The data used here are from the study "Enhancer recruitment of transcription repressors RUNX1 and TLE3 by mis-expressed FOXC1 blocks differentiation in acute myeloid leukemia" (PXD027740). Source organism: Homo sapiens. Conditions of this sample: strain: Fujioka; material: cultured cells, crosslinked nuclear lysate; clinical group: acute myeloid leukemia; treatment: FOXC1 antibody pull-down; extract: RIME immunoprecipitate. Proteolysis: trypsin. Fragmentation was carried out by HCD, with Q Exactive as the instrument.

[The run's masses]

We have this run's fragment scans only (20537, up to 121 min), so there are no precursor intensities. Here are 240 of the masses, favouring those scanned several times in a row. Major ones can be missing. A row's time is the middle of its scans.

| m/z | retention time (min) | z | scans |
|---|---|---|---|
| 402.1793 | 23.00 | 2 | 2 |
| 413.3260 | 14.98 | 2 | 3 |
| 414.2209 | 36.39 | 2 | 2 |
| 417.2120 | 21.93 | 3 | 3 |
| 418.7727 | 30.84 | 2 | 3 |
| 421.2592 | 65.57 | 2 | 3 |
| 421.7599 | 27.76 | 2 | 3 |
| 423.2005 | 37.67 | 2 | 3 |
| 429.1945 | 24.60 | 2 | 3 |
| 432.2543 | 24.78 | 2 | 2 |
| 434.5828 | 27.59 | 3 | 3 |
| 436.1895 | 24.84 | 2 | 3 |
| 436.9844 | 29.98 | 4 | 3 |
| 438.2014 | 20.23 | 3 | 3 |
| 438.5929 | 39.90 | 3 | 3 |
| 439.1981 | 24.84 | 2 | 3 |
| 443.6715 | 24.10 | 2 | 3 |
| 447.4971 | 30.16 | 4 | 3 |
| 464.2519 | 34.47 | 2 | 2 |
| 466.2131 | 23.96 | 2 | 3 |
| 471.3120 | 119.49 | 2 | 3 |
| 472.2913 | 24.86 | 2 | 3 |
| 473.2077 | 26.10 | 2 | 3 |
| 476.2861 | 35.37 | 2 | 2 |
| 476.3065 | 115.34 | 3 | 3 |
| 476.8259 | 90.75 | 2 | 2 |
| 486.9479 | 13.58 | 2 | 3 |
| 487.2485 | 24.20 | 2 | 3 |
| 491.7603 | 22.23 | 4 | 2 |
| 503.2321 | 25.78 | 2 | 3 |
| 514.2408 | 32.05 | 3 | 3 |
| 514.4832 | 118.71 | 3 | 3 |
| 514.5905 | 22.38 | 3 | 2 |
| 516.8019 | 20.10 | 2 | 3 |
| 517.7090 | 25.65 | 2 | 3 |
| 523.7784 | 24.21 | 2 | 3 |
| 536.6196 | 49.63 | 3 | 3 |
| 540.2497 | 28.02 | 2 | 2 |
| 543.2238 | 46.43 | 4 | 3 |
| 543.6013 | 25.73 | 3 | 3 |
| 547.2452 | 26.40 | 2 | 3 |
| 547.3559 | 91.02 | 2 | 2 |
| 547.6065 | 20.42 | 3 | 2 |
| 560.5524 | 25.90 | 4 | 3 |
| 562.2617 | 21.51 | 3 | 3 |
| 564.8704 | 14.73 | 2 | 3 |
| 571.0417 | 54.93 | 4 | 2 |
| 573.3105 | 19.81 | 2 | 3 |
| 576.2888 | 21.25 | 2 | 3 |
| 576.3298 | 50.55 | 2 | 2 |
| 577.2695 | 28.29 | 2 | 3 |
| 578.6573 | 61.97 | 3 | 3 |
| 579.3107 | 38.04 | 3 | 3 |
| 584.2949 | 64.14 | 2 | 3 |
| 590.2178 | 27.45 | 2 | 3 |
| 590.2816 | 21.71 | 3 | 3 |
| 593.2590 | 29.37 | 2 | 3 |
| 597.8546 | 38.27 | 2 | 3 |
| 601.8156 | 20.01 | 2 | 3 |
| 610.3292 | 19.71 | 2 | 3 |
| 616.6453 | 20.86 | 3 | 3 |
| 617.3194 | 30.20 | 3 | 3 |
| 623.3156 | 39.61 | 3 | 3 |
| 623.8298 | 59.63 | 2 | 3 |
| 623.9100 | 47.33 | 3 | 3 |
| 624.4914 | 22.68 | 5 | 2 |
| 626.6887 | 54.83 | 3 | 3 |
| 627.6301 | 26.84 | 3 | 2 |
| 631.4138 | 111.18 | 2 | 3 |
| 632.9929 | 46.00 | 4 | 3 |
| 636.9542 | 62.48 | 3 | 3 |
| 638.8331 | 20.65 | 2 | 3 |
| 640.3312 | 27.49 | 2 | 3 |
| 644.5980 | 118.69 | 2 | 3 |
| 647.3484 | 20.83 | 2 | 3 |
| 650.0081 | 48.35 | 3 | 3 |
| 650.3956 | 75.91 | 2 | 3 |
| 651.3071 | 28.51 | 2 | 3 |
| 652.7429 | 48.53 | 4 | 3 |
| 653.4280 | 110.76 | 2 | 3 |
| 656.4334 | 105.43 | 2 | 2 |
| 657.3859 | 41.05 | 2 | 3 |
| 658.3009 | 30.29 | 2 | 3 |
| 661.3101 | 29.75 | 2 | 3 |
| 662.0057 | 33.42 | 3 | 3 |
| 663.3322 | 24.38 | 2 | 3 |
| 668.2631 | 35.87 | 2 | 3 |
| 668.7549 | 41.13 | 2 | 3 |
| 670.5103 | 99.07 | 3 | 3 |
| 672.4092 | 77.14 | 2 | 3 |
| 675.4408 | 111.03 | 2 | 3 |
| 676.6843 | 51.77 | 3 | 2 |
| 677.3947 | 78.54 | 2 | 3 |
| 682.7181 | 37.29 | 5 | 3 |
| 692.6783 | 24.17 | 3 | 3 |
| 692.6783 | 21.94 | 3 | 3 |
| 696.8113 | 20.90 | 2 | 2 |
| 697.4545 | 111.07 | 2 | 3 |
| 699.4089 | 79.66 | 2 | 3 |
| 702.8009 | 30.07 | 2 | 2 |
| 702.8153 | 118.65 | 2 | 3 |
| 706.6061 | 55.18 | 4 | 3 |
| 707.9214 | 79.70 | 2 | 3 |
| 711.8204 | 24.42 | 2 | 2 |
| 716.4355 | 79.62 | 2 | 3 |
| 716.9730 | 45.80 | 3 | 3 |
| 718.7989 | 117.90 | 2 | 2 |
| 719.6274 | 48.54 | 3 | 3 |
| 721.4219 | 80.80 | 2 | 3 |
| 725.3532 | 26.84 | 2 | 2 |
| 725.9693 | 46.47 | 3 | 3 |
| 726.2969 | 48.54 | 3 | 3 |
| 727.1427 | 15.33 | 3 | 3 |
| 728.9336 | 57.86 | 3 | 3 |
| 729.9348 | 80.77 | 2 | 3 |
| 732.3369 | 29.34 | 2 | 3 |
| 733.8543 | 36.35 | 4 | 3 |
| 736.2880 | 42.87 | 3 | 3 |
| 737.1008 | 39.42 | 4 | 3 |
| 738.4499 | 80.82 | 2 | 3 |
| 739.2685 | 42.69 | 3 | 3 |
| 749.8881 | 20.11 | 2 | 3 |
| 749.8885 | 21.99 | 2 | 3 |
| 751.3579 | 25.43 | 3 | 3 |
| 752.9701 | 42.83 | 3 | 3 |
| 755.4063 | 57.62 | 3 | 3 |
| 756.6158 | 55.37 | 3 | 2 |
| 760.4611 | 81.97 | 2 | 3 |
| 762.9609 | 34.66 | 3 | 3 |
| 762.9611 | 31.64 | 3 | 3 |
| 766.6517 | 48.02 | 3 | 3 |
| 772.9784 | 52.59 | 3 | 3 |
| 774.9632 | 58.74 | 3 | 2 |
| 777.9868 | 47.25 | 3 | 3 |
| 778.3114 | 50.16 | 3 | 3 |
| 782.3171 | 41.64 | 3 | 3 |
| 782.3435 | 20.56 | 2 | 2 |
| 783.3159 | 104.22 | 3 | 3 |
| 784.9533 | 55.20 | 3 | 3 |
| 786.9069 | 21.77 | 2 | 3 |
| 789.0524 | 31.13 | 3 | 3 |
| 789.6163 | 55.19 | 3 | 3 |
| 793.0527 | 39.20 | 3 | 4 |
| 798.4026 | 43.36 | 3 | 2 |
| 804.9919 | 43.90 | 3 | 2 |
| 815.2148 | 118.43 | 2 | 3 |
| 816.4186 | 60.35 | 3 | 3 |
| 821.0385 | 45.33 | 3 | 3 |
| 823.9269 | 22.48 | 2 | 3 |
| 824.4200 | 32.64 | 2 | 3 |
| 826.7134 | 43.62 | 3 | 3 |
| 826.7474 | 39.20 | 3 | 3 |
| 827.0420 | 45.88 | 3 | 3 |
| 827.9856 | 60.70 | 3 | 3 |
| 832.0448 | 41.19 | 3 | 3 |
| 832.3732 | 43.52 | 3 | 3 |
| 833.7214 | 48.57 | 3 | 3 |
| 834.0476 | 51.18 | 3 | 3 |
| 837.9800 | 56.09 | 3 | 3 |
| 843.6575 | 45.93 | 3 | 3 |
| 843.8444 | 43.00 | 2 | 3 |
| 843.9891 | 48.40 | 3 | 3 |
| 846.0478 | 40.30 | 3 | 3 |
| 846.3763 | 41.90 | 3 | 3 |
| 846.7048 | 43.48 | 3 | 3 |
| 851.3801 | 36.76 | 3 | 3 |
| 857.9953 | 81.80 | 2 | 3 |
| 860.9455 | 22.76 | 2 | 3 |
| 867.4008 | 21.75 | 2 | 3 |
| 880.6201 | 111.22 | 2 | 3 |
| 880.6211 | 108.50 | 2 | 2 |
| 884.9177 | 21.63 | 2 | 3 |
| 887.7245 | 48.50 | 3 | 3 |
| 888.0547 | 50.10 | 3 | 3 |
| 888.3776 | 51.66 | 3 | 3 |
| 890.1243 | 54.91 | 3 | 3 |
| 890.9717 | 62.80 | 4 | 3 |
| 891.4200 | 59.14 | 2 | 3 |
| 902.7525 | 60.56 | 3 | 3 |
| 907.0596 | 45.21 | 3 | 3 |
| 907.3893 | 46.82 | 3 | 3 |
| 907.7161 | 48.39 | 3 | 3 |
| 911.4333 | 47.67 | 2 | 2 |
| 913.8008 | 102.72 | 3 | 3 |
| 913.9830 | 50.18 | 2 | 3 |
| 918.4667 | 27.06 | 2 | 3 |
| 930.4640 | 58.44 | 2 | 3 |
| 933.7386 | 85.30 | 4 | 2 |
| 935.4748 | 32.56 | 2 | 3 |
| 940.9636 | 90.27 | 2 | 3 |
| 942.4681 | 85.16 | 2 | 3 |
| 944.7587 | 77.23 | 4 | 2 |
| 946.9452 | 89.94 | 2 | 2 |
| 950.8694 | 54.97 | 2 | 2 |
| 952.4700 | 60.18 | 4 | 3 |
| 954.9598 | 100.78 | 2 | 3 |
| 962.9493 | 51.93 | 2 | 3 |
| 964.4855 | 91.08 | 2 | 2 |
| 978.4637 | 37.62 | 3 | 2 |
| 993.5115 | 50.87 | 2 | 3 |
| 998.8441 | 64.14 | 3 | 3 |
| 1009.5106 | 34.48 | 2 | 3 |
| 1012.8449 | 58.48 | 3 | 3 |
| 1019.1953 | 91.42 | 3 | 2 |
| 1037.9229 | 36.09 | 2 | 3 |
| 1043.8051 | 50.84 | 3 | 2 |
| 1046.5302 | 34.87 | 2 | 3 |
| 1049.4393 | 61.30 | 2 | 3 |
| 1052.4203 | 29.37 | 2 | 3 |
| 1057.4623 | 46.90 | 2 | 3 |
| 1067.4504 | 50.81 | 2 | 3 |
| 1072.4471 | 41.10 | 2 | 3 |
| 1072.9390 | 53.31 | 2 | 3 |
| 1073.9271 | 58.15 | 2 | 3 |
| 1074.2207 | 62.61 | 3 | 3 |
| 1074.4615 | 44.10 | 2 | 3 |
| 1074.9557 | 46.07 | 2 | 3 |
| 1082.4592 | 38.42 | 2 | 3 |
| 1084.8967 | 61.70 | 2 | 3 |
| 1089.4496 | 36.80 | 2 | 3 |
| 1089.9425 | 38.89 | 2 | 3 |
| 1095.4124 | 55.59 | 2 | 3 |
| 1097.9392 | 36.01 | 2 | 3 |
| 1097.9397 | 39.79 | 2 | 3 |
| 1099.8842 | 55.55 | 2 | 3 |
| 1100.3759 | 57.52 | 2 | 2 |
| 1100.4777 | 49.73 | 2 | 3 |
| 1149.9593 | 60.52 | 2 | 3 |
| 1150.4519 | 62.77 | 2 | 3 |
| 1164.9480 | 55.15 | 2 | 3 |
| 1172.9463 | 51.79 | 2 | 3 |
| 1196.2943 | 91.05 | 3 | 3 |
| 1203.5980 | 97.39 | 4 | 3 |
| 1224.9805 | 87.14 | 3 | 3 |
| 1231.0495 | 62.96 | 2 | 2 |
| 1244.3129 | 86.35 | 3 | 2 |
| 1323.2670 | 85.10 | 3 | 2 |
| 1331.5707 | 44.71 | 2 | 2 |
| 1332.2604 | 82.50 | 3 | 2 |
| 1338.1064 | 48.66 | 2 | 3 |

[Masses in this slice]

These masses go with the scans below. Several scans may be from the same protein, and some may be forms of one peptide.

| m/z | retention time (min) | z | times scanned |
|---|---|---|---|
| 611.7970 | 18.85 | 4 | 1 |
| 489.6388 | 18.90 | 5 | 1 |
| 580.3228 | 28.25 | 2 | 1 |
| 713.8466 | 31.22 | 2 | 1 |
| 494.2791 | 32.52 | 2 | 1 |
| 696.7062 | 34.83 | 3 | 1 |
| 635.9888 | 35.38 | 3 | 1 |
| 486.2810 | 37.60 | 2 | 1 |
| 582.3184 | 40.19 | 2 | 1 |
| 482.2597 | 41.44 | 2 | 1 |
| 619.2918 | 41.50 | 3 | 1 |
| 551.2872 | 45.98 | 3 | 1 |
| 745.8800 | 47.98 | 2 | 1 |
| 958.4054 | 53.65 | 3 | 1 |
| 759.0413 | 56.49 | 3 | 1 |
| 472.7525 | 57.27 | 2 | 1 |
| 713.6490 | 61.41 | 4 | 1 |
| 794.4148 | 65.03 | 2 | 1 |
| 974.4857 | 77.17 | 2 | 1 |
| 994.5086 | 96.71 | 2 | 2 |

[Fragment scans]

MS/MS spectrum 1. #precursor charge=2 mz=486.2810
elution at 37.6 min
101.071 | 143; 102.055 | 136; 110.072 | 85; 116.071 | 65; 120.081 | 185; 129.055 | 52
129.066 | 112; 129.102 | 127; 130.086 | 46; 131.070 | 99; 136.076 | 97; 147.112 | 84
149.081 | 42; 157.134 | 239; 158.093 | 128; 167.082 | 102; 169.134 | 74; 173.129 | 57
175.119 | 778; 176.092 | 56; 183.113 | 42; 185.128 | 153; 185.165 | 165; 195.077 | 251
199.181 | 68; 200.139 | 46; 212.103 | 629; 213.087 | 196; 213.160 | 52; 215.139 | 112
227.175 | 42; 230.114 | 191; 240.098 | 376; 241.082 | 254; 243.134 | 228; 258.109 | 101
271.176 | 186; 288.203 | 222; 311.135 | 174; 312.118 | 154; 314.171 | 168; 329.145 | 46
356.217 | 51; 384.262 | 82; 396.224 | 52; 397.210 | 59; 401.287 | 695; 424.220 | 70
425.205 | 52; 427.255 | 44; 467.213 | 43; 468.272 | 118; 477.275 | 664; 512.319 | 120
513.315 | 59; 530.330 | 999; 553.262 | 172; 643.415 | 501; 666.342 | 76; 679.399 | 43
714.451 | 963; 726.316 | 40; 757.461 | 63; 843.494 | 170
Top candidate: EQAIELLR (0.95)
Source protein: Tensin-4 (TNS4, Q8IZW8)
Peak annotations: {"y(4)": 530.330, "y(6)": 714.451, "y(1)": 175.119, "y(3)": 401.287, "parent-H2O++": 477.275, "y(5)": 643.415, "b(2)-H2O": 240.098, "b(2)-NH3": 241.082, "internal AI-CO": 157.134, "internal IE": 243.134, "y(2)": 288.203, "a(2)": 230.114, "y(2)-NH3": 271.176, "b(3)-H2O": 311.135, "b(5)-H2O": 553.262, "internal AIE": 314.171, "b(3)-NH3": 312.118, "internal AI": 185.128, "imm Q": 101.071, "a(1)": 102.055, "y(1)-NH3": 158.093, "y(4)-H2O": 512.319, "internal IE-CO": 215.139, "b(2)": 258.109, "y(3)-NH3": 384.262, "b(6)-H2O": 666.342, "b(4)-H2O": 424.220, "internal LL-CO": 199.181, "b(4)-NH3": 425.205, "internal IEL": 356.217, "b(3)": 329.145, "internal AIEL": 427.255, "internal LL": 227.175}

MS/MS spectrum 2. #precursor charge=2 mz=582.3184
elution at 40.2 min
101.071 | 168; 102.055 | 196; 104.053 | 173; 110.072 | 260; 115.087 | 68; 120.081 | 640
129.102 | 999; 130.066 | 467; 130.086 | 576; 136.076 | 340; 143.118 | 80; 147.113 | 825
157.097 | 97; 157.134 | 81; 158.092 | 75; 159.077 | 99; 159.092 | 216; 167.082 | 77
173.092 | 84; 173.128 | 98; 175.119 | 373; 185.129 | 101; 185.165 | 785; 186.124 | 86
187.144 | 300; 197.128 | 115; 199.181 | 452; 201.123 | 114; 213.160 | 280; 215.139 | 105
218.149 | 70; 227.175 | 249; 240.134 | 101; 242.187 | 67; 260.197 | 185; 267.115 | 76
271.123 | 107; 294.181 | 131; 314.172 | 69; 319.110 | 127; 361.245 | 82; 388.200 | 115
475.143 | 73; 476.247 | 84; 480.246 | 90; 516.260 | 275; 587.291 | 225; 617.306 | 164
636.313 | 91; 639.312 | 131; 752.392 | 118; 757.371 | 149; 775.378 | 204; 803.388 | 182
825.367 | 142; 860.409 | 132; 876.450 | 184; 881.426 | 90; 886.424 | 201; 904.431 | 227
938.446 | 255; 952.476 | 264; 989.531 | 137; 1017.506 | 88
Top candidate: MRLDTWTLK (0.99)
Source protein: Myocyte-specific enhancer factor 2D (MEF2D, Q14814)
Peak annotations: {"y(1)-H2O": 129.102, "y(1)": 147.113, "y(1)-NH3": 130.086, "b(4)": 516.260, "b(7)": 904.431, "imm W": 159.092, "b(7)-H2O": 886.424, "y(2)": 260.197, "b(6)": 803.388, "imm M": 104.053, "b(5)": 617.306, "b(2)-NH3": 271.123, "y(3)": 361.245, "y(2)-H2O": 242.187}

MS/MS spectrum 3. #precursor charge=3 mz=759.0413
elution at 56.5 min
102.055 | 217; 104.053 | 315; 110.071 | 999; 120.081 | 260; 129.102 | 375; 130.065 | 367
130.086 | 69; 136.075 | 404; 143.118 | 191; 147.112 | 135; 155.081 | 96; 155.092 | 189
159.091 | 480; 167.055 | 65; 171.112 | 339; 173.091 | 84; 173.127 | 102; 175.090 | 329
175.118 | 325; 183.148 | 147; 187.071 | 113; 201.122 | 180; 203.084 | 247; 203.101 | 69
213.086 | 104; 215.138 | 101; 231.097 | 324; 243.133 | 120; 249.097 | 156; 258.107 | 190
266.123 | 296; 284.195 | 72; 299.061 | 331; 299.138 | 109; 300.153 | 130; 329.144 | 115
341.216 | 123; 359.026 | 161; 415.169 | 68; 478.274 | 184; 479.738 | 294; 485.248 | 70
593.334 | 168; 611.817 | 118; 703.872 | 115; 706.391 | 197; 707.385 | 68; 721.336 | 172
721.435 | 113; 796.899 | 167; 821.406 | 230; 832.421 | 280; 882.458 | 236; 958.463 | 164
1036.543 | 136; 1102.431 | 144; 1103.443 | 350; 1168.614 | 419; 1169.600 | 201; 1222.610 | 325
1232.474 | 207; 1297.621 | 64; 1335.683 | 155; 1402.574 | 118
Top candidate: HQLGGPMWAEPIHDLDFVGR (0.90)
Source protein: tRNA (guanine(26)-N(2))-dimethyltransferase (TRMT1, Q9NXH9)
Peak annotations: {"imm H": 110.071, "imm W": 159.091, "y(10)": 1168.614, "y(1)": 175.118, "imm M": 104.053, "b(2)": 266.123, "y(8)++": 479.738, "imm F": 120.081, "y(7)": 821.406, "imm E": 102.055, "y(6)": 706.391, "y(4)": 478.274, "b(7)": 721.336, "y(8)": 958.463, "b(2)-NH3": 249.097, "y(11)": 1297.621}

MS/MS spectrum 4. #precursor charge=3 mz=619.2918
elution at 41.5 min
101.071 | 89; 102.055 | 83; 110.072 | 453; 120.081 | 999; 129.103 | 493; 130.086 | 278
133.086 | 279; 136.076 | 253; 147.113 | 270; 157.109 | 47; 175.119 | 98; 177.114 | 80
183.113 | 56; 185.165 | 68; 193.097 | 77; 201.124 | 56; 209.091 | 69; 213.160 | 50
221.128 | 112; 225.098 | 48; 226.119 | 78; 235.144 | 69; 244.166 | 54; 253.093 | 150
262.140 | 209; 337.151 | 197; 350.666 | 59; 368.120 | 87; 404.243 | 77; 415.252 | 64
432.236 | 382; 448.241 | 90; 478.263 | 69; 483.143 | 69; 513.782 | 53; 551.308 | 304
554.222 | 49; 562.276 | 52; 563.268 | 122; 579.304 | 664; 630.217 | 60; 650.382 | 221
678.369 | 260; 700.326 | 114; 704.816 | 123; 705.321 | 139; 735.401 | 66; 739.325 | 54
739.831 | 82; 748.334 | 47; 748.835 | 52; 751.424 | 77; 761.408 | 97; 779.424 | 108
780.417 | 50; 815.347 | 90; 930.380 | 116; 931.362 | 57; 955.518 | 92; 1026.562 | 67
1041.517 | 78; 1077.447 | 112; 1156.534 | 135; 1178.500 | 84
Top candidate: RGFAFVTFDDHDSVDK (0.99)
Source protein: Heterogeneous nuclear ribonucleoprotein A1 (HNRNPA1, P09651) (or a close relative)
Peak annotations: {"imm F": 120.081, "b(5)": 579.304, "y(1)-H2O": 129.103, "imm H": 110.072, "b(4)": 432.236, "a(5)": 551.308, "y(1)-NH3": 130.086, "y(1)": 147.113, "b(6)": 678.369, "a(6)": 650.382, "y(2)": 262.140, "internal DH": 253.093, "b(12)++ isotope": 705.321, "b(10)": 1156.534, "b(12)++": 704.816, "y(5)": 563.268, "y(8)": 930.380, "y(6)": 700.326, "y(9)": 1077.447, "b(7)": 779.424, "b(7)-H2O": 761.408, "y(7)": 815.347, "y(4)": 448.241, "internal DDH": 368.120, "y(10)": 1178.500, "b(13)-H2O++ isotope": 739.831, "b(9)": 1041.517, "a(4)": 404.243, "a(7)": 751.424, "internal DDHD": 483.143, "y(6)++": 350.666, "internal VT-H2O": 183.113, "internal VT": 201.124, "b(13)-H2O++": 739.325, "b(5)-NH3": 562.276, "b(13)++ isotope": 748.835, "internal DH-CO": 225.098, "b(13)++": 748.334}

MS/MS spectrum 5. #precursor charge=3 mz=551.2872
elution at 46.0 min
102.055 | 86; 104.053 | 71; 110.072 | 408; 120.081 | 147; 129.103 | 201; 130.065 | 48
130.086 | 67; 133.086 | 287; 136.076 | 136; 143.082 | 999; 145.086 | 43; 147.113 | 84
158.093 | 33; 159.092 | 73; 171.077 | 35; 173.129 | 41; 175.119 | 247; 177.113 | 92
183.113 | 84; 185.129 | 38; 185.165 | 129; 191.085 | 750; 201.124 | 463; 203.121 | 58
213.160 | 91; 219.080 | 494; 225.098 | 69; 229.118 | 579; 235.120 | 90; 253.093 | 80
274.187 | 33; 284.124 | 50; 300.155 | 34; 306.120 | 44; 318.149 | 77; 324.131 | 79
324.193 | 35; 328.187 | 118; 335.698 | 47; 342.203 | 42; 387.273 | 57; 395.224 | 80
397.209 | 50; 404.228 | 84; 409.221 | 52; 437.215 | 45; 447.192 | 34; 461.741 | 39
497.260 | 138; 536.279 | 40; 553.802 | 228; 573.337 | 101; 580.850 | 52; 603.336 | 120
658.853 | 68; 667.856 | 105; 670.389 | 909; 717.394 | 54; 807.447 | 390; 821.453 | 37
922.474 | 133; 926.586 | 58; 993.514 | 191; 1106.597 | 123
Top candidate: SMVEVLADHPGELVR (0.99)
Source protein: Runt-related transcription factor 1 (RUNX1, Q01196)
Peak annotations: {"y(6)": 670.389, "a(2)": 191.085, "internal VE": 229.118, "b(2)": 219.080, "internal VE-CO": 201.124, "imm H": 110.072, "y(7)": 807.447, "y(1)": 175.119, "y(10)++": 553.802, "y(9)": 993.514, "y(9)++": 497.260, "y(8)": 922.474, "internal VL-CO": 185.165, "y(10)": 1106.597, "y(11)++": 603.336, "internal VEV": 328.187, "y(12)++": 667.856, "y(5)": 573.337, "internal VL": 213.160, "internal HP": 235.120, "imm E": 102.055, "y(7)++": 404.228, "internal DH": 253.093, "y(7)-H2O++": 395.224, "internal ADH": 324.131, "b(3)": 318.149, "imm M": 104.053, "internal DH-CO": 225.098, "y(12)-H2O++": 658.853, "y(3)": 387.273, "y(13)++": 717.394, "internal PGE": 284.124, "internal PGEL": 397.209, "y(6)++": 335.698, "internal LADH": 437.215, "internal EVL": 342.203, "y(8)++": 461.741, "internal LA": 185.129, "internal EVL-H2O": 324.193, "b(4)": 447.192, "internal LAD": 300.155, "y(2)": 274.187, "y(1)-NH3": 158.093}

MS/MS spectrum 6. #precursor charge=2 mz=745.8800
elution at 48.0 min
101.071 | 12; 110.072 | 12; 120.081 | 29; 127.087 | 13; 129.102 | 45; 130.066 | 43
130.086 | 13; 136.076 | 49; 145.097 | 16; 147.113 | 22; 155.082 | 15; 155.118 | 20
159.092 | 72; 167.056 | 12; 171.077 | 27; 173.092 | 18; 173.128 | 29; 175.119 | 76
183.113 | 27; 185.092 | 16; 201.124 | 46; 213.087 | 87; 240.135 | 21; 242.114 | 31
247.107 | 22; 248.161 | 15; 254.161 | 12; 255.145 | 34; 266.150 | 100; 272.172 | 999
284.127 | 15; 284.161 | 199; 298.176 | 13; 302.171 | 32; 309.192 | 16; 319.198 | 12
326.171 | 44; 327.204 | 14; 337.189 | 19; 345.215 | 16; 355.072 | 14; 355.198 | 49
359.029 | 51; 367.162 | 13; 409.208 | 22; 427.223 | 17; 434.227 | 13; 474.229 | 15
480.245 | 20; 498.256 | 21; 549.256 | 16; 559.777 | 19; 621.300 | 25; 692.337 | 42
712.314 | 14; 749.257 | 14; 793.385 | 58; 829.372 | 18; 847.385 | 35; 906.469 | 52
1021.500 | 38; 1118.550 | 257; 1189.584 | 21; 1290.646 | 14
Top candidate: LSTAPDLTAFSDPR (0.99)
Source protein: Runt-related transcription factor 1 (RUNX1, Q01196)
Peak annotations: {"y(2)": 272.172, "y(10)": 1118.550, "b(3)-H2O": 284.161, "internal PD": 213.087, "y(1)": 175.119, "y(7)": 793.385, "y(8)": 906.469, "b(4)-H2O": 355.198, "b(2)": 201.124, "internal PDL": 326.171, "y(6)": 692.337, "y(9)": 1021.500, "y(2)-NH3": 255.145, "b(3)": 302.171, "a(2)": 173.128, "imm F": 120.081, "b(2)-H2O": 183.113, "y(5)": 621.300, "y(11)": 1189.584, "internal PDLTA": 498.256, "y(10)++": 559.777, "internal TA": 173.092, "internal TA-CO": 145.097, "internal PD-CO": 185.092, "internal APD": 284.127, "y(4)": 474.229, "internal TA-H2O": 155.082, "y(12)": 1290.646, "y(2)-H2O": 254.161}

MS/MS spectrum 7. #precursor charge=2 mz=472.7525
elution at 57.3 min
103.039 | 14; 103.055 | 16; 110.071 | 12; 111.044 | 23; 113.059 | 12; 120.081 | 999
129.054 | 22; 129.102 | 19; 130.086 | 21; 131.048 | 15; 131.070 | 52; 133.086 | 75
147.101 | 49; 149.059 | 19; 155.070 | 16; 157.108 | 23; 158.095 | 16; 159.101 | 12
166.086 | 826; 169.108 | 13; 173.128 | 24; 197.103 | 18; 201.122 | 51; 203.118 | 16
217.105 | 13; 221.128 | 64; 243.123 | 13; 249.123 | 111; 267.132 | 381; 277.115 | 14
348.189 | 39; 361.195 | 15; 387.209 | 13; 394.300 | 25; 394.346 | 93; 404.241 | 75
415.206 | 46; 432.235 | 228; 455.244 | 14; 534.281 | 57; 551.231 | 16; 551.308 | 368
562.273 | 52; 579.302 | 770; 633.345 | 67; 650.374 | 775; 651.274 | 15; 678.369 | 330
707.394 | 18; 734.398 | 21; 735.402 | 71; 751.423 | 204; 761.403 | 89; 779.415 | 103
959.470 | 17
Relative to scan 4, this peptide measures about 911.36 Da lighter. Recurring here: that scan's b(4), b(5), b(6) and b(7). Moved by the same mass: that scan's y(9) to 166.086 (y(1) here), y(10) to 267.132 (y(2) here).
Top candidate: RGFAFVTF (0.99)
Source protein: Heterogeneous nuclear ribonucleoprotein A1 (HNRNPA1, P09651) (or a close relative)
Peak annotations: {"imm F": 120.081, "y(1)": 166.086, "a(6)": 650.374, "b(5)": 579.302, "y(2)": 267.132, "a(5)": 551.308, "b(6)": 678.369, "b(4)": 432.235, "a(7)": 751.423, "y(2)-H2O": 249.123, "b(7)": 779.415, "b(7)-H2O": 761.403, "a(4)": 404.241, "b(5)-NH3": 562.273, "internal VT": 201.122, "b(4)-NH3": 415.206, "y(3)-H2O": 348.189, "internal VT-CO": 173.128, "b(2)-NH3": 197.103, "b(3)": 361.195}

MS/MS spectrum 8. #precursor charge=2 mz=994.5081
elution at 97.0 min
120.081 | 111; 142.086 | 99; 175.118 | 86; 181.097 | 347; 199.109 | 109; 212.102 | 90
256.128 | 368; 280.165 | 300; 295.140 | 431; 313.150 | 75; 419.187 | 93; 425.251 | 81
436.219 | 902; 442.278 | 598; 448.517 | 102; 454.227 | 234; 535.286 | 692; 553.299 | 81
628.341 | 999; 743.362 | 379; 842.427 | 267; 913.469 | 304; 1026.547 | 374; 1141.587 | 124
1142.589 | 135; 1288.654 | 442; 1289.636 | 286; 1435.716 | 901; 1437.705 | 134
Top candidate: [Acetyl]-VNPTVFFDIAVDGEPLGR (0.99)
Source protein: Peptidyl-prolyl cis-trans isomerase A (PPIA, P62937)
Peak annotations: {"y(6)": 628.341, "b(4)-H2O": 436.219, "y(13)": 1435.716, "b(5)-H2O": 535.286, "y(4)": 442.278, "y(12)": 1288.654, "internal FF": 295.140, "y(7)": 743.362, "y(10)": 1026.547, "b(2)": 256.128, "internal PT-H2O": 181.097, "y(9)": 913.469, "y(8)": 842.427, "b(4)": 454.227, "y(11) isotope": 1142.589, "y(11)": 1141.587, "imm F": 120.081, "internal PT": 199.109, "b(1)": 142.086, "internal NP": 212.102, "y(1)": 175.118, "y(4)-NH3": 425.251, "b(5)": 553.299, "internal NPT": 313.150}

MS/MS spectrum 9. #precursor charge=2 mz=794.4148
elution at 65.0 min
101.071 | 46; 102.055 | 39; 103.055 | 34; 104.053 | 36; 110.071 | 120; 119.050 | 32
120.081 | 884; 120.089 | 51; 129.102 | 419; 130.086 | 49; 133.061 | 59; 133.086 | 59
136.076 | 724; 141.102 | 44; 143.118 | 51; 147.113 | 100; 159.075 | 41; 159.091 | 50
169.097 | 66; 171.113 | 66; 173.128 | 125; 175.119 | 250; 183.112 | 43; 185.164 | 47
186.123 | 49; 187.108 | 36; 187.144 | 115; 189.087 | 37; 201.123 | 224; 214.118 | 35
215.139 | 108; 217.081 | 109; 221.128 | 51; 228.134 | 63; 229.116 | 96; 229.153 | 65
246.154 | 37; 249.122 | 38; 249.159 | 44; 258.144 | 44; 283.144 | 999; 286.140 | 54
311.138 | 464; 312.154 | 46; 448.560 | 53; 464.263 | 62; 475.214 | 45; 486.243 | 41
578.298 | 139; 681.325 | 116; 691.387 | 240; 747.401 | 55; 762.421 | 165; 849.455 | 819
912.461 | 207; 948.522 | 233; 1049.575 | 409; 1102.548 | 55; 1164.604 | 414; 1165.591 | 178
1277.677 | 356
Top candidate: FYLDTVSALNFAAR (0.99)
Source protein: Kinesin-like protein KIF22 (KIF22, Q14807)
Peak annotations: {"a(2)": 283.144, "imm F": 120.081, "y(8)": 849.455, "imm Y": 136.076, "b(2)": 311.138, "y(11)": 1164.604, "y(10)": 1049.575, "y(12)": 1277.677, "y(1)": 175.119, "y(6)": 691.387, "y(9)": 948.522, "internal TV": 201.123, "y(7)": 762.421, "y(5)": 578.298, "internal TV-CO": 173.128, "internal DT": 217.081, "internal LD": 229.116, "internal VS-H2O": 169.097, "internal LN": 228.134, "y(4)": 464.263, "internal VSA": 258.144, "internal TV-H2O": 183.112, "internal SA": 159.075, "internal DT-CO": 189.087, "y(2)": 246.154, "internal VS": 187.108}

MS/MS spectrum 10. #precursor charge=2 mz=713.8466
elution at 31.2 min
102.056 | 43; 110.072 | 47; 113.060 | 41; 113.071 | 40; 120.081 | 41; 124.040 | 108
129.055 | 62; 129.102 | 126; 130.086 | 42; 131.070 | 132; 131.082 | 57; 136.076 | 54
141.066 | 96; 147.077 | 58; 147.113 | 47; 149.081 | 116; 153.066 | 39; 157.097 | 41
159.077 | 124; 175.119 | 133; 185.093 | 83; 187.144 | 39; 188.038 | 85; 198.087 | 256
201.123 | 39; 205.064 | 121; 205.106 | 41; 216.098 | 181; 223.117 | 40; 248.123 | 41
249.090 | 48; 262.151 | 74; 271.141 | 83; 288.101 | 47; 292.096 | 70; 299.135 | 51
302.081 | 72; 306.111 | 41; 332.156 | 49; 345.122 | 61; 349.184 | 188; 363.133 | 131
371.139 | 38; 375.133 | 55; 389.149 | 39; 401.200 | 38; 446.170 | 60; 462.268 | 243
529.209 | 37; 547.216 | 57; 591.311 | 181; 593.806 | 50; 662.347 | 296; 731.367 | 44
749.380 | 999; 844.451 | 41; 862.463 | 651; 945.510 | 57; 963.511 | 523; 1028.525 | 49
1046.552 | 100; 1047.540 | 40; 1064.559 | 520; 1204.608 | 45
Top candidate: ASGM[Oxidation]TTLSAELSSR (0.99)
Source protein: Runt-related transcription factor 1 (RUNX1, Q01196)
Peak annotations: {"y(7)": 749.380, "y(8)": 862.463, "y(9)": 963.511, "y(10)": 1064.559, "y(6)": 662.347, "b(3)-H2O": 198.087, "y(4)": 462.268, "y(3)": 349.184, "b(3)": 216.098, "y(5)": 591.311, "y(1)": 175.119, "b(4)": 363.133, "b(2)": 159.077, "internal GM[Oxidation]": 205.064, "y(10)-H2O": 1046.552, "b(2)-H2O": 141.066, "y(2)": 262.151, "internal SGM[Oxidation]": 292.096, "b(4)-H2O": 345.122, "b(5)-H2O": 446.170, "a(2)": 131.082, "b(6)-H2O": 547.216, "y(9)-H2O": 945.510, "b(4)-CH4SO": 299.135, "y(3)-NH3": 332.156, "internal M[Oxidation]T": 249.090, "internal GM[Oxidation]T-H2O": 288.101, "y(7)-H2O": 731.367, "imm E": 102.056, "y(8)-H2O": 844.451, "internal GM[Oxidation]T": 306.111, "y(10)-NH3": 1047.540, "internal LS": 201.123}

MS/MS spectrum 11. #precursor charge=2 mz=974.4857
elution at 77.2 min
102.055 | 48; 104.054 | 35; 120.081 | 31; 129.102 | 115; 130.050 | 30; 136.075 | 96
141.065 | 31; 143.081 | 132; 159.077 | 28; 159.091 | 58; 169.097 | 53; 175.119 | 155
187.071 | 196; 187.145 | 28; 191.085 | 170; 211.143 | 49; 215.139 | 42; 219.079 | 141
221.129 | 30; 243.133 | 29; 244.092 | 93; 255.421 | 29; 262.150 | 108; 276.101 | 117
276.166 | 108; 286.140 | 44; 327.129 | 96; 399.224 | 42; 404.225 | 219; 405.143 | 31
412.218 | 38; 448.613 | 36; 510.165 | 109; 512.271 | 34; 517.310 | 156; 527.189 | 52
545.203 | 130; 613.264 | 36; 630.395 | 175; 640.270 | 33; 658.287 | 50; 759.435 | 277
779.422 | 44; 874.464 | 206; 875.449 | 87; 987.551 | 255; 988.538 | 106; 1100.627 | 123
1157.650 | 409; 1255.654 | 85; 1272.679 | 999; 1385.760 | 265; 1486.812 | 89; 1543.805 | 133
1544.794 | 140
Top candidate: SMGEGTIN[Deamidated]GLLDELLQTR (0.99)
Source protein: Caspase-1 (CASP1, P29466) (or a close relative)
Peak annotations: {"y(11)": 1272.679, "y(10)": 1157.650, "y(6)": 759.435, "y(12)": 1385.760, "y(8)": 987.551, "y(3)": 404.225, "y(7)": 874.464, "internal GE": 187.071, "y(5)": 630.395, "a(2)": 191.085, "y(4)": 517.310, "y(1)": 175.119, "b(2)": 219.079, "b(6)-H2O": 545.203, "y(9)": 1100.627, "b(3)": 276.101, "y(2)": 276.166, "internal GEG": 244.092, "y(13)": 1486.812, "y(11)-NH3": 1255.654, "b(7)-H2O": 658.287, "imm E": 102.055, "internal IN[Deamidated]G": 286.140, "internal IN[Deamidated]GL": 399.224, "internal TI": 215.139, "imm M": 104.054, "internal GT-H2O": 141.065, "b(4)": 405.143, "internal EL": 243.133, "internal TI-CO": 187.145, "internal GT": 159.077}

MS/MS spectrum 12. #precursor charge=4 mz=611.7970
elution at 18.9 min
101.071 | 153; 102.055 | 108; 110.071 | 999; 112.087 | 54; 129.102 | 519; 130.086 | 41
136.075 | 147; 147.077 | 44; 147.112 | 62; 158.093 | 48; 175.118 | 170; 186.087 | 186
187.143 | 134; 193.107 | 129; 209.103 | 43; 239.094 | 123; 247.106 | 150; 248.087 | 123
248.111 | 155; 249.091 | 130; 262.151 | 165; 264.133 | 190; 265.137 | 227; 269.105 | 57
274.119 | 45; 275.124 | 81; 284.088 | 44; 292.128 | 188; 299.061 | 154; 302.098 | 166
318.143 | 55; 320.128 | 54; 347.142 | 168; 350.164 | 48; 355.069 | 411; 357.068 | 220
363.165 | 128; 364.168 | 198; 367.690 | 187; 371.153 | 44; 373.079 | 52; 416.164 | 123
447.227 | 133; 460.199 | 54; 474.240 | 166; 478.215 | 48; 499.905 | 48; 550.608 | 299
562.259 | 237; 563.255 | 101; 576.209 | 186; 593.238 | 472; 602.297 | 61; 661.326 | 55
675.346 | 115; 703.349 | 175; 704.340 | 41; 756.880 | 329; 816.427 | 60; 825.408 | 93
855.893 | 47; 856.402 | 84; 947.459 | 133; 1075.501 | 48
Top candidate: HMVTHKPGTDQHQMLTQGAGNR (0.90)
Source protein: Zinc finger E-box-binding homeobox 2 (ZEB2, O60315)
Peak annotations: {"imm H": 110.071, "b(6)++": 367.690, "internal GAG": 186.087, "y(7)": 703.349, "y(1)": 175.118, "y(5)": 474.240, "imm Q": 101.071, "y(9)": 947.459, "y(16)++ isotope": 856.402, "y(6)": 602.297, "y(8)": 816.427, "b(2)": 269.105, "imm R-NH3": 112.087, "b(13)+++": 499.905, "b(3)-H2O": 350.164, "y(1)-NH3": 158.093, "y(16)++": 855.893, "internal PGTD": 371.153}

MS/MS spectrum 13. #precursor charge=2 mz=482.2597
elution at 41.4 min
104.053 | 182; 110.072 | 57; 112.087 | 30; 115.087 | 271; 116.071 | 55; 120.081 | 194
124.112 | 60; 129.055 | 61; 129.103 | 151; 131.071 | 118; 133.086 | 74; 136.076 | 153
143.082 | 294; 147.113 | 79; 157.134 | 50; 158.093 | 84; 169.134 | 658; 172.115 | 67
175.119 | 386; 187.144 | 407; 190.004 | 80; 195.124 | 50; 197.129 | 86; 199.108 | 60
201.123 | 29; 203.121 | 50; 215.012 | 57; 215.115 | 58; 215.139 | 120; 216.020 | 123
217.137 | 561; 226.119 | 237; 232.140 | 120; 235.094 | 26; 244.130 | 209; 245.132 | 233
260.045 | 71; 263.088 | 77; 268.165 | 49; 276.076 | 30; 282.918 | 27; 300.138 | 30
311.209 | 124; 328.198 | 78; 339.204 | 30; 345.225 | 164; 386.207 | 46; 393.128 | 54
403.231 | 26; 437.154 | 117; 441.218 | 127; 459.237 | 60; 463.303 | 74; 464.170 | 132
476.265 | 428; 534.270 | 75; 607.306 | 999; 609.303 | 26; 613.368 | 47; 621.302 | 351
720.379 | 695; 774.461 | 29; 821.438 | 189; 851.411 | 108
Top candidate: AATLMMLGR (0.99)
Source protein: DnaJ homolog subfamily C member 7 (DNAJC7, Q99615)
Peak annotations: {"y(5)": 607.306, "internal LM-CO": 217.137, "y(4)": 476.265, "internal TL-CO": 187.144, "y(1)": 175.119, "b(2)": 143.082, "a(2)": 115.087, "b(3)-H2O": 226.119, "internal LM": 245.132, "b(3)": 244.130, "y(7)": 821.438, "imm M": 104.053, "y(3)": 345.225, "y(2)": 232.140, "internal TL": 215.139, "internal TL-H2O": 197.129, "y(1)-NH3": 158.093, "y(3)-NH3": 328.198, "internal MM": 263.088, "y(4)-NH3": 459.237, "y(2)-NH3": 215.115, "imm R-NH3": 112.087, "b(4)-H2O": 339.204, "internal MM-CO": 235.094}

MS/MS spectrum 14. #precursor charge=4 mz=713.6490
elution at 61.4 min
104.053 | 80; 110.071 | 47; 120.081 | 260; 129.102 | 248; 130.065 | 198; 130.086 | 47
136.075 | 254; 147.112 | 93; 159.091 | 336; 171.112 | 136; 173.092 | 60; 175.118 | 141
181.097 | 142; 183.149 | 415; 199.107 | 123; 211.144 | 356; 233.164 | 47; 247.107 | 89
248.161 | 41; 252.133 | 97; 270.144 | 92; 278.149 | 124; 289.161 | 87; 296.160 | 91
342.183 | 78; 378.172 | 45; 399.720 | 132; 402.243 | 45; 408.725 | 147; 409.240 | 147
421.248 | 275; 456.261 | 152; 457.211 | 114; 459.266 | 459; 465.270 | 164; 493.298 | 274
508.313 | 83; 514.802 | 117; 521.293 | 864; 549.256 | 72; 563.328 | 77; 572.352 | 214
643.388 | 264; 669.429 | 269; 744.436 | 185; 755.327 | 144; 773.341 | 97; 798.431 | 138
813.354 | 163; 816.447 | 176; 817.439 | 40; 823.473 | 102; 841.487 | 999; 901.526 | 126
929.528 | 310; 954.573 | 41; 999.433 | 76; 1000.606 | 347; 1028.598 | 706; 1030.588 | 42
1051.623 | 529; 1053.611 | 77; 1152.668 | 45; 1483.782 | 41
Top candidate: RGHAVPPTLVPLMNGSATPLPTALGLGGR at M+1 (0.90)
Source protein: Interferon regulatory factor 2-binding protein 2 (IRF2BP2, Q7Z5L9)
Peak annotations: {"y(9)": 841.487, "b(5)": 521.293, "b(10)": 1028.598, "y(11)": 1051.623, "y(5)": 459.266, "internal PL-CO": 183.149, "internal PL": 211.144, "a(10)": 1000.606, "b(9)": 929.528, "y(9)++": 421.248, "a(5)": 493.298, "y(7)": 643.388, "y(6)": 572.352, "y(8)": 744.436, "b(8)": 816.447, "b(9)++": 465.270, "b(9)-H2O++": 456.261, "b(8)++": 408.725, "internal PT-H2O": 181.097, "y(1)": 175.118, "b(8)-H2O": 798.431, "internal AV": 171.112, "b(8)-H2O++": 399.720, "internal PPT-H2O": 278.149, "internal PT": 199.107, "b(10)++": 514.802, "y(9)-H2O": 823.473, "internal ATP-H2O": 252.133, "internal ATP": 270.144, "internal PPT": 296.160, "y(3)": 289.161, "internal PPTLV": 508.313, "imm M": 104.053, "internal PLM": 342.183, "b(11)++": 563.328, "internal AT": 173.092, "imm H": 110.071, "y(12)": 1152.668, "y(4)": 402.243, "y(10)": 954.573}

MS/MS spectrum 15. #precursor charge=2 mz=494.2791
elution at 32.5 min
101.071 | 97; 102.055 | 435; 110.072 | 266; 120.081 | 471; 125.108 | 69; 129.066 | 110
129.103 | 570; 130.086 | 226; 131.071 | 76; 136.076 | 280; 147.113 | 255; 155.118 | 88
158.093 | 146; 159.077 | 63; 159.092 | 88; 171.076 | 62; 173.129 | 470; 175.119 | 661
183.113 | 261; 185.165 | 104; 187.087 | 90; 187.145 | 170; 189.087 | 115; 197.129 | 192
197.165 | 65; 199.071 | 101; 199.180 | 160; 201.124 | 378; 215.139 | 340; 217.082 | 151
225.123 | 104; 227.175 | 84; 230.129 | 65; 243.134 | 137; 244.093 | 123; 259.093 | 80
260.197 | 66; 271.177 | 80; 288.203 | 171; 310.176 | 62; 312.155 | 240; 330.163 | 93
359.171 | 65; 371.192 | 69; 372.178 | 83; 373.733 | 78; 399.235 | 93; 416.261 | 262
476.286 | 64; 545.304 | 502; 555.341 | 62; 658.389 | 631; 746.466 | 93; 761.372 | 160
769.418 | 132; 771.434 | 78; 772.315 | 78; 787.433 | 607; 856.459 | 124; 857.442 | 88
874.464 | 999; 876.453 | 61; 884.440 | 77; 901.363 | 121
Top candidate: LSELEQLR (0.99)
Source protein: Runt-related transcription factor 1 (RUNX1, Q01196)
Peak annotations: {"y(7)": 874.464, "y(1)": 175.119, "y(5)": 658.389, "y(6)": 787.433, "y(4)": 545.304, "a(2)": 173.129, "imm E": 102.055, "b(2)": 201.124, "internal EL-CO": 215.139, "y(3)": 416.261, "b(2)-H2O": 183.113, "b(3)-H2O": 312.155, "y(2)": 288.203, "internal SE": 217.082, "y(1)-NH3": 158.093, "internal EL": 243.134, "y(6)-H2O": 769.418, "y(7)-H2O": 856.459, "internal SE-CO": 189.087, "internal EL-H2O": 225.123, "internal SE-H2O": 199.071, "imm Q": 101.071, "y(3)-NH3": 399.235, "b(3)": 330.163, "y(7)-NH3": 857.442, "internal ELE": 372.178, "y(2)-NH3": 271.177, "internal LEQ": 371.192}

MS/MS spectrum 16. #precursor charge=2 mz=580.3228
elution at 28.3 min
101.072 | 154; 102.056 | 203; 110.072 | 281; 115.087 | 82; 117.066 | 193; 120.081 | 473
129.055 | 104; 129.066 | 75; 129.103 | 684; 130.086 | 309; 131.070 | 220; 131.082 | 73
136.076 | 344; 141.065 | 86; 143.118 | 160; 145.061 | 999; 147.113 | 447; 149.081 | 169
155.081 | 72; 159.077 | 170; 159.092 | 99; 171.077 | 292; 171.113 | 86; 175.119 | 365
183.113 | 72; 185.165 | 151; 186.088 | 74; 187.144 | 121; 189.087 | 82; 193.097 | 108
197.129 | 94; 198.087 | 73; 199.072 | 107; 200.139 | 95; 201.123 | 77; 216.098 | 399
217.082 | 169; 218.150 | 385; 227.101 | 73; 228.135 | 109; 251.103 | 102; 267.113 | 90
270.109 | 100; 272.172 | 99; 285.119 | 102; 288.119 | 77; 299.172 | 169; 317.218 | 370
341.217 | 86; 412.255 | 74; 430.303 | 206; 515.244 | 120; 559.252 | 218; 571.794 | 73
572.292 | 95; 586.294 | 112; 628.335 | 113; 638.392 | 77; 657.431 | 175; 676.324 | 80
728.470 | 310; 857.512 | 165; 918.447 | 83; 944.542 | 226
Top candidate: SGASEANLIVAK (0.99)
Source protein: Proliferation marker protein Ki-67 (MKI67, P46013)
Peak annotations: {"b(2)": 145.061, "y(1)-H2O": 129.103, "y(1)": 147.113, "b(3)": 216.098, "y(2)": 218.150, "y(3)": 317.218, "y(7)": 728.470, "y(1)-NH3": 130.086, "y(9)": 944.542, "y(4)": 430.303, "imm E": 102.056, "a(2)": 117.066, "y(6)": 657.431, "internal ANL": 299.172, "y(8)": 857.512, "b(4)-H2O": 285.119, "internal ASE-H2O": 270.109, "y(2)-H2O": 200.139, "internal NLI": 341.217, "y(2)-NH3": 201.123, "internal ASE": 288.119, "internal ANLI": 412.255, "b(3)-H2O": 198.087}

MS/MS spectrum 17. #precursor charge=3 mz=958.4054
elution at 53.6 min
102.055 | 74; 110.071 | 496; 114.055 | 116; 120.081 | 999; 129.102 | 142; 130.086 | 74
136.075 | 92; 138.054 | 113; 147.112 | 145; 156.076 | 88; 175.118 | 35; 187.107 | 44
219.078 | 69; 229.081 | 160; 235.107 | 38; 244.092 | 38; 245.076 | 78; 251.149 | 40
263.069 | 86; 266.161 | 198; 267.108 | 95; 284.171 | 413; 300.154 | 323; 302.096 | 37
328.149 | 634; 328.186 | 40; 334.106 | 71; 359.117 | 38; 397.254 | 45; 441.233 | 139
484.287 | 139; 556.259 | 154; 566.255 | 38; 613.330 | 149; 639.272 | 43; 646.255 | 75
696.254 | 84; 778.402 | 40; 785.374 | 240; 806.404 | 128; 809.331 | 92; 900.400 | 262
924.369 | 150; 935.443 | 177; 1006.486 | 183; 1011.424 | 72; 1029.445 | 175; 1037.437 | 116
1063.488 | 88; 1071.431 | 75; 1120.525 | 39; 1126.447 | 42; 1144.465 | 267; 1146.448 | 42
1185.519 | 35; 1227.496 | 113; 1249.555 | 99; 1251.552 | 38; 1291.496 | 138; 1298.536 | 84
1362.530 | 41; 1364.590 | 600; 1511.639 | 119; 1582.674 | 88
Top candidate: [Acetyl]-ADVLDLHEAGGEDFAM[Oxidation]DEDGDESIHK (0.99)
Source protein: RNA-binding protein 8A (RBM8A, Q9Y5S9)
Peak annotations: {"imm F": 120.081, "b(3)": 328.149, "b(13)": 1364.590, "imm H": 110.071, "y(2)": 284.171, "a(3)": 300.154, "y(10)": 1144.465, "y(8)": 900.400, "y(7)": 785.374, "y(2)-H2O": 266.161, "b(9)": 1006.486, "b(8)": 935.443, "y(9)": 1029.445, "b(2)": 229.081, "b(5)": 556.259, "y(5)": 613.330, "y(1)": 147.112, "y(1)-H2O": 129.102, "y(4)": 484.287, "b(4)": 441.233, "y(11)": 1291.496, "b(7)": 806.404, "b(14)": 1511.639, "b(1)": 114.055, "b(12)": 1249.555, "internal HE": 267.108, "b(10)": 1063.488, "b(15)": 1582.674, "internal M[Oxidation]D": 263.069, "y(12)-CH4SO": 1298.536, "internal ED": 245.076, "y(11)++": 646.255, "y(1)-NH3": 130.086, "imm E": 102.055, "y(9)-H2O": 1011.424, "internal AM[Oxidation]D": 334.106, "internal AM[Oxidation]": 219.078, "y(3)": 397.254, "y(10)-H2O": 1126.447, "y(12)": 1362.530, "a(7)": 778.402, "internal DVL": 328.186, "internal LH": 251.149, "b(11)": 1120.525, "internal GGED": 359.117, "internal GGE": 244.092, "internal GED": 302.096}

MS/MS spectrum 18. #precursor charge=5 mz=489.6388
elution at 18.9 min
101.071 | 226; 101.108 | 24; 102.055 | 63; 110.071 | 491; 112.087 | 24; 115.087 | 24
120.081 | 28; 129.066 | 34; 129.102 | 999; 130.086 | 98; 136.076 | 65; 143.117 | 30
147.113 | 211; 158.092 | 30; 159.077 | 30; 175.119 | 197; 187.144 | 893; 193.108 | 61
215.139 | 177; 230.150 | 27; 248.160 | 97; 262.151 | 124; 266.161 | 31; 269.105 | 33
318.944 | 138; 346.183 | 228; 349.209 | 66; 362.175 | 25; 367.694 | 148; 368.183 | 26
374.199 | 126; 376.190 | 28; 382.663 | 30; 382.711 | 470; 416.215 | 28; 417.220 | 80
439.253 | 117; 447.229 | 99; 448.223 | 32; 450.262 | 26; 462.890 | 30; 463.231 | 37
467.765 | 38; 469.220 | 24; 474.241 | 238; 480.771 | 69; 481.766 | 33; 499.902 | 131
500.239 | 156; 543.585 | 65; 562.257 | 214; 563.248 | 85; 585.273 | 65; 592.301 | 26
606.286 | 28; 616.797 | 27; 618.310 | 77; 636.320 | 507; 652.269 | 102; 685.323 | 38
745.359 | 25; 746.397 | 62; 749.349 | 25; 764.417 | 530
The same neutral mass as scan 12, in a different charge state and at about the same time. The peaks in common include scan 12's b(2), b(6)++, b(13)+++, y(1) and y(5).
Top candidate: HMVTHKPGTDQHQMLTQGAGNR (0.99)
Source protein: Zinc finger E-box-binding homeobox 2 (ZEB2, O60315)
Peak annotations: {"imm H": 110.071, "y(5)": 474.241, "y(3)": 346.183, "imm Q": 101.071, "y(1)": 175.119, "b(13)+++ isotope": 500.239, "b(6)++": 367.694, "b(13)+++": 499.902, "y(4)": 417.220, "y(6)-NH3": 585.273, "b(14)+++": 543.585, "b(12)++": 685.323, "b(2)": 269.105, "y(1)-NH3": 158.092, "b(5)": 606.286, "b(7)++": 416.215, "b(11)++": 616.797, "b(13)++": 749.349, "b(4)": 469.220, "imm R-NH3": 112.087, "imm K": 101.108}

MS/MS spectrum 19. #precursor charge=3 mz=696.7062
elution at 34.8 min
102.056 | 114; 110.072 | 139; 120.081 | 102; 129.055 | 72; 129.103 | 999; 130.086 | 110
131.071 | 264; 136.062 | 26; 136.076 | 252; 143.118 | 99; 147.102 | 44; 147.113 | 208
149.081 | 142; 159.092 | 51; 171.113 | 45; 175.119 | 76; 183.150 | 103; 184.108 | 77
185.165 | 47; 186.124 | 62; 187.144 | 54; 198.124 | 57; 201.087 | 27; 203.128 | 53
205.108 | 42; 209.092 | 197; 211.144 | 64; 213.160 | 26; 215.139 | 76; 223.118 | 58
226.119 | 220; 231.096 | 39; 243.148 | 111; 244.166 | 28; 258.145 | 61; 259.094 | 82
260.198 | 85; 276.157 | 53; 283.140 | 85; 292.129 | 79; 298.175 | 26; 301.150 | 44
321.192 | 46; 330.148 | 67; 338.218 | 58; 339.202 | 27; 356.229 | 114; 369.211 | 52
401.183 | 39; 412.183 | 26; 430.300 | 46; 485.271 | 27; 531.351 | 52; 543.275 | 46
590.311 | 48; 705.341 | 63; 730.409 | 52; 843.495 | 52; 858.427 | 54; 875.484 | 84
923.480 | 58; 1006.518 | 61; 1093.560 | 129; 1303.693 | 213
Top candidate: NKLEN[Deamidated]GKPLSMSEQTGLLK (0.95)
Source protein: Zinc finger E-box-binding homeobox 2 (ZEB2, O60315)
Peak annotations: {"y(1)-H2O": 129.103, "b(2)-NH3": 226.119, "y(12)": 1303.693, "y(1)": 147.113, "y(10)": 1093.560, "imm E": 102.056, "b(3)": 356.229, "b(2)": 243.148, "y(1)-NH3": 130.086, "y(2)": 260.198, "y(8)": 875.484, "y(9)": 1006.518, "b(3)-H2O": 338.218, "y(17)++": 923.480, "b(16)++": 858.427, "y(3)++": 187.144, "y(5)": 531.351, "y(4)": 430.300, "internal N[Deamidated]GK": 301.150, "b(4)": 485.271, "b(3)-NH3": 339.202, "internal PLS": 298.175}

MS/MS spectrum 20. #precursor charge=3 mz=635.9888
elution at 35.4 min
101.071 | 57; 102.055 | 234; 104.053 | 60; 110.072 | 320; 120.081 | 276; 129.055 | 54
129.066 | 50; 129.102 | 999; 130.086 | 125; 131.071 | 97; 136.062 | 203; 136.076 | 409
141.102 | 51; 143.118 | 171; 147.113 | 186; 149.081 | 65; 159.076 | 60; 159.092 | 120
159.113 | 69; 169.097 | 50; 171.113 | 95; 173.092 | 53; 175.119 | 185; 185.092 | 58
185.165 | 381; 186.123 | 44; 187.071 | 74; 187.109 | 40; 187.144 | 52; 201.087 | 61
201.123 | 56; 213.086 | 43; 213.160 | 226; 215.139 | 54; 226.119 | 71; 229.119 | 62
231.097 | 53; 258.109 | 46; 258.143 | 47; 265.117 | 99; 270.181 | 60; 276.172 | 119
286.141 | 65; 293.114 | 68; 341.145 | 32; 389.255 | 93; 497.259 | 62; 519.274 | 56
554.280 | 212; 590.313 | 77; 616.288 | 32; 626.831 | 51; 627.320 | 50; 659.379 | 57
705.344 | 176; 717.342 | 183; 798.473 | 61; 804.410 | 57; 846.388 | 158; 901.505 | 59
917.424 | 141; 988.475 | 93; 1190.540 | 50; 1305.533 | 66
Top candidate: FKIVLDSDAAEYGGHQR (0.99)
Source protein: 1,4-alpha-glucan-branching enzyme (GBE1, Q04446)
Peak annotations: {"imm Y": 136.076, "imm H": 110.072, "imm F": 120.081, "imm E": 102.055, "y(5)": 554.280, "y(1)": 175.119, "y(6)": 717.342, "b(13)++": 705.344, "y(7)": 846.388, "y(8)": 917.424, "b(2)": 276.172, "b(3)": 389.255, "y(12)": 1305.533, "y(4)": 497.259, "imm Q": 101.071, "internal DAA": 258.109, "b(3)-H2O++": 186.123}

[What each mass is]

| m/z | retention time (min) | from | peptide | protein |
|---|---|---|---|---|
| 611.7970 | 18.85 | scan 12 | HMVTHKPGTDQHQMLTQGAGNR | ZEB2 |
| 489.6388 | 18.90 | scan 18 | HMVTHKPGTDQHQMLTQGAGNR | ZEB2 |
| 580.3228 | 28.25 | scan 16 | SGASEANLIVAK | MKI67 |
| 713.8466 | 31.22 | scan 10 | ASGM[Oxidation]TTLSAELSSR | RUNX1 |
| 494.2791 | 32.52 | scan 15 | LSELEQLR | RUNX1 |
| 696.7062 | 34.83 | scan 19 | NKLEN[Deamidated]GKPLSMSEQTGLLK | ZEB2 |
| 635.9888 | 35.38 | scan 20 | FKIVLDSDAAEYGGHQR | GBE1 |
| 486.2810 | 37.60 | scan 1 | EQAIELLR | TNS4 |
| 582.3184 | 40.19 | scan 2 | MRLDTWTLK | MEF2D |
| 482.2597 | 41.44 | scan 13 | AATLMMLGR | DNAJC7 |
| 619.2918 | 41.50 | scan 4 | RGFAFVTFDDHDSVDK | HNRNPA1 (or a close relative) |
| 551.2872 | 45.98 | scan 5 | SMVEVLADHPGELVR | RUNX1 |
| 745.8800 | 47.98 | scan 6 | LSTAPDLTAFSDPR | RUNX1 |
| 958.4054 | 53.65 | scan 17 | [Acetyl]-ADVLDLHEAGGEDFAM[Oxidation]DEDGDESIHK | RBM8A |
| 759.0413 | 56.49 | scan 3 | HQLGGPMWAEPIHDLDFVGR | TRMT1 |
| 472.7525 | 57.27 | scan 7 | RGFAFVTF | HNRNPA1 (or a close relative) |
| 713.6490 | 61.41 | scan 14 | RGHAVPPTLVPLMNGSATPLPTALGLGGR at M+1 | IRF2BP2 |
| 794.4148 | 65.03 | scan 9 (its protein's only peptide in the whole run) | FYLDTVSALNFAAR | KIF22 (rests on one peptide) |
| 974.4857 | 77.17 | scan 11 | SMGEGTIN[Deamidated]GLLDELLQTR | CASP1 (or a close relative) |
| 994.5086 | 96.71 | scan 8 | [Acetyl]-VNPTVFFDIAVDGEPLGR | PPIA |

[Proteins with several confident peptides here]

- Scans 4 and 7: 2 peptides of Heterogeneous nuclear ribonucleoprotein A1 (HNRNPA1, P09651). These scans cover residues 146-161 of its 372 residues. Each could also come from a close relative.
- Scans 5, 6, 10 and 15: 4 peptides of Runt-related transcription factor 1 (RUNX1, Q01196). These scans cover residues 50-64, 198-205 and 280-307 of its 453 residues.
- Scans 12, 18 and 19: 2 peptides of Zinc finger E-box-binding homeobox 2 (ZEB2, O60315). These scans cover residues 259-280 and 371-389 of its 1214 residues.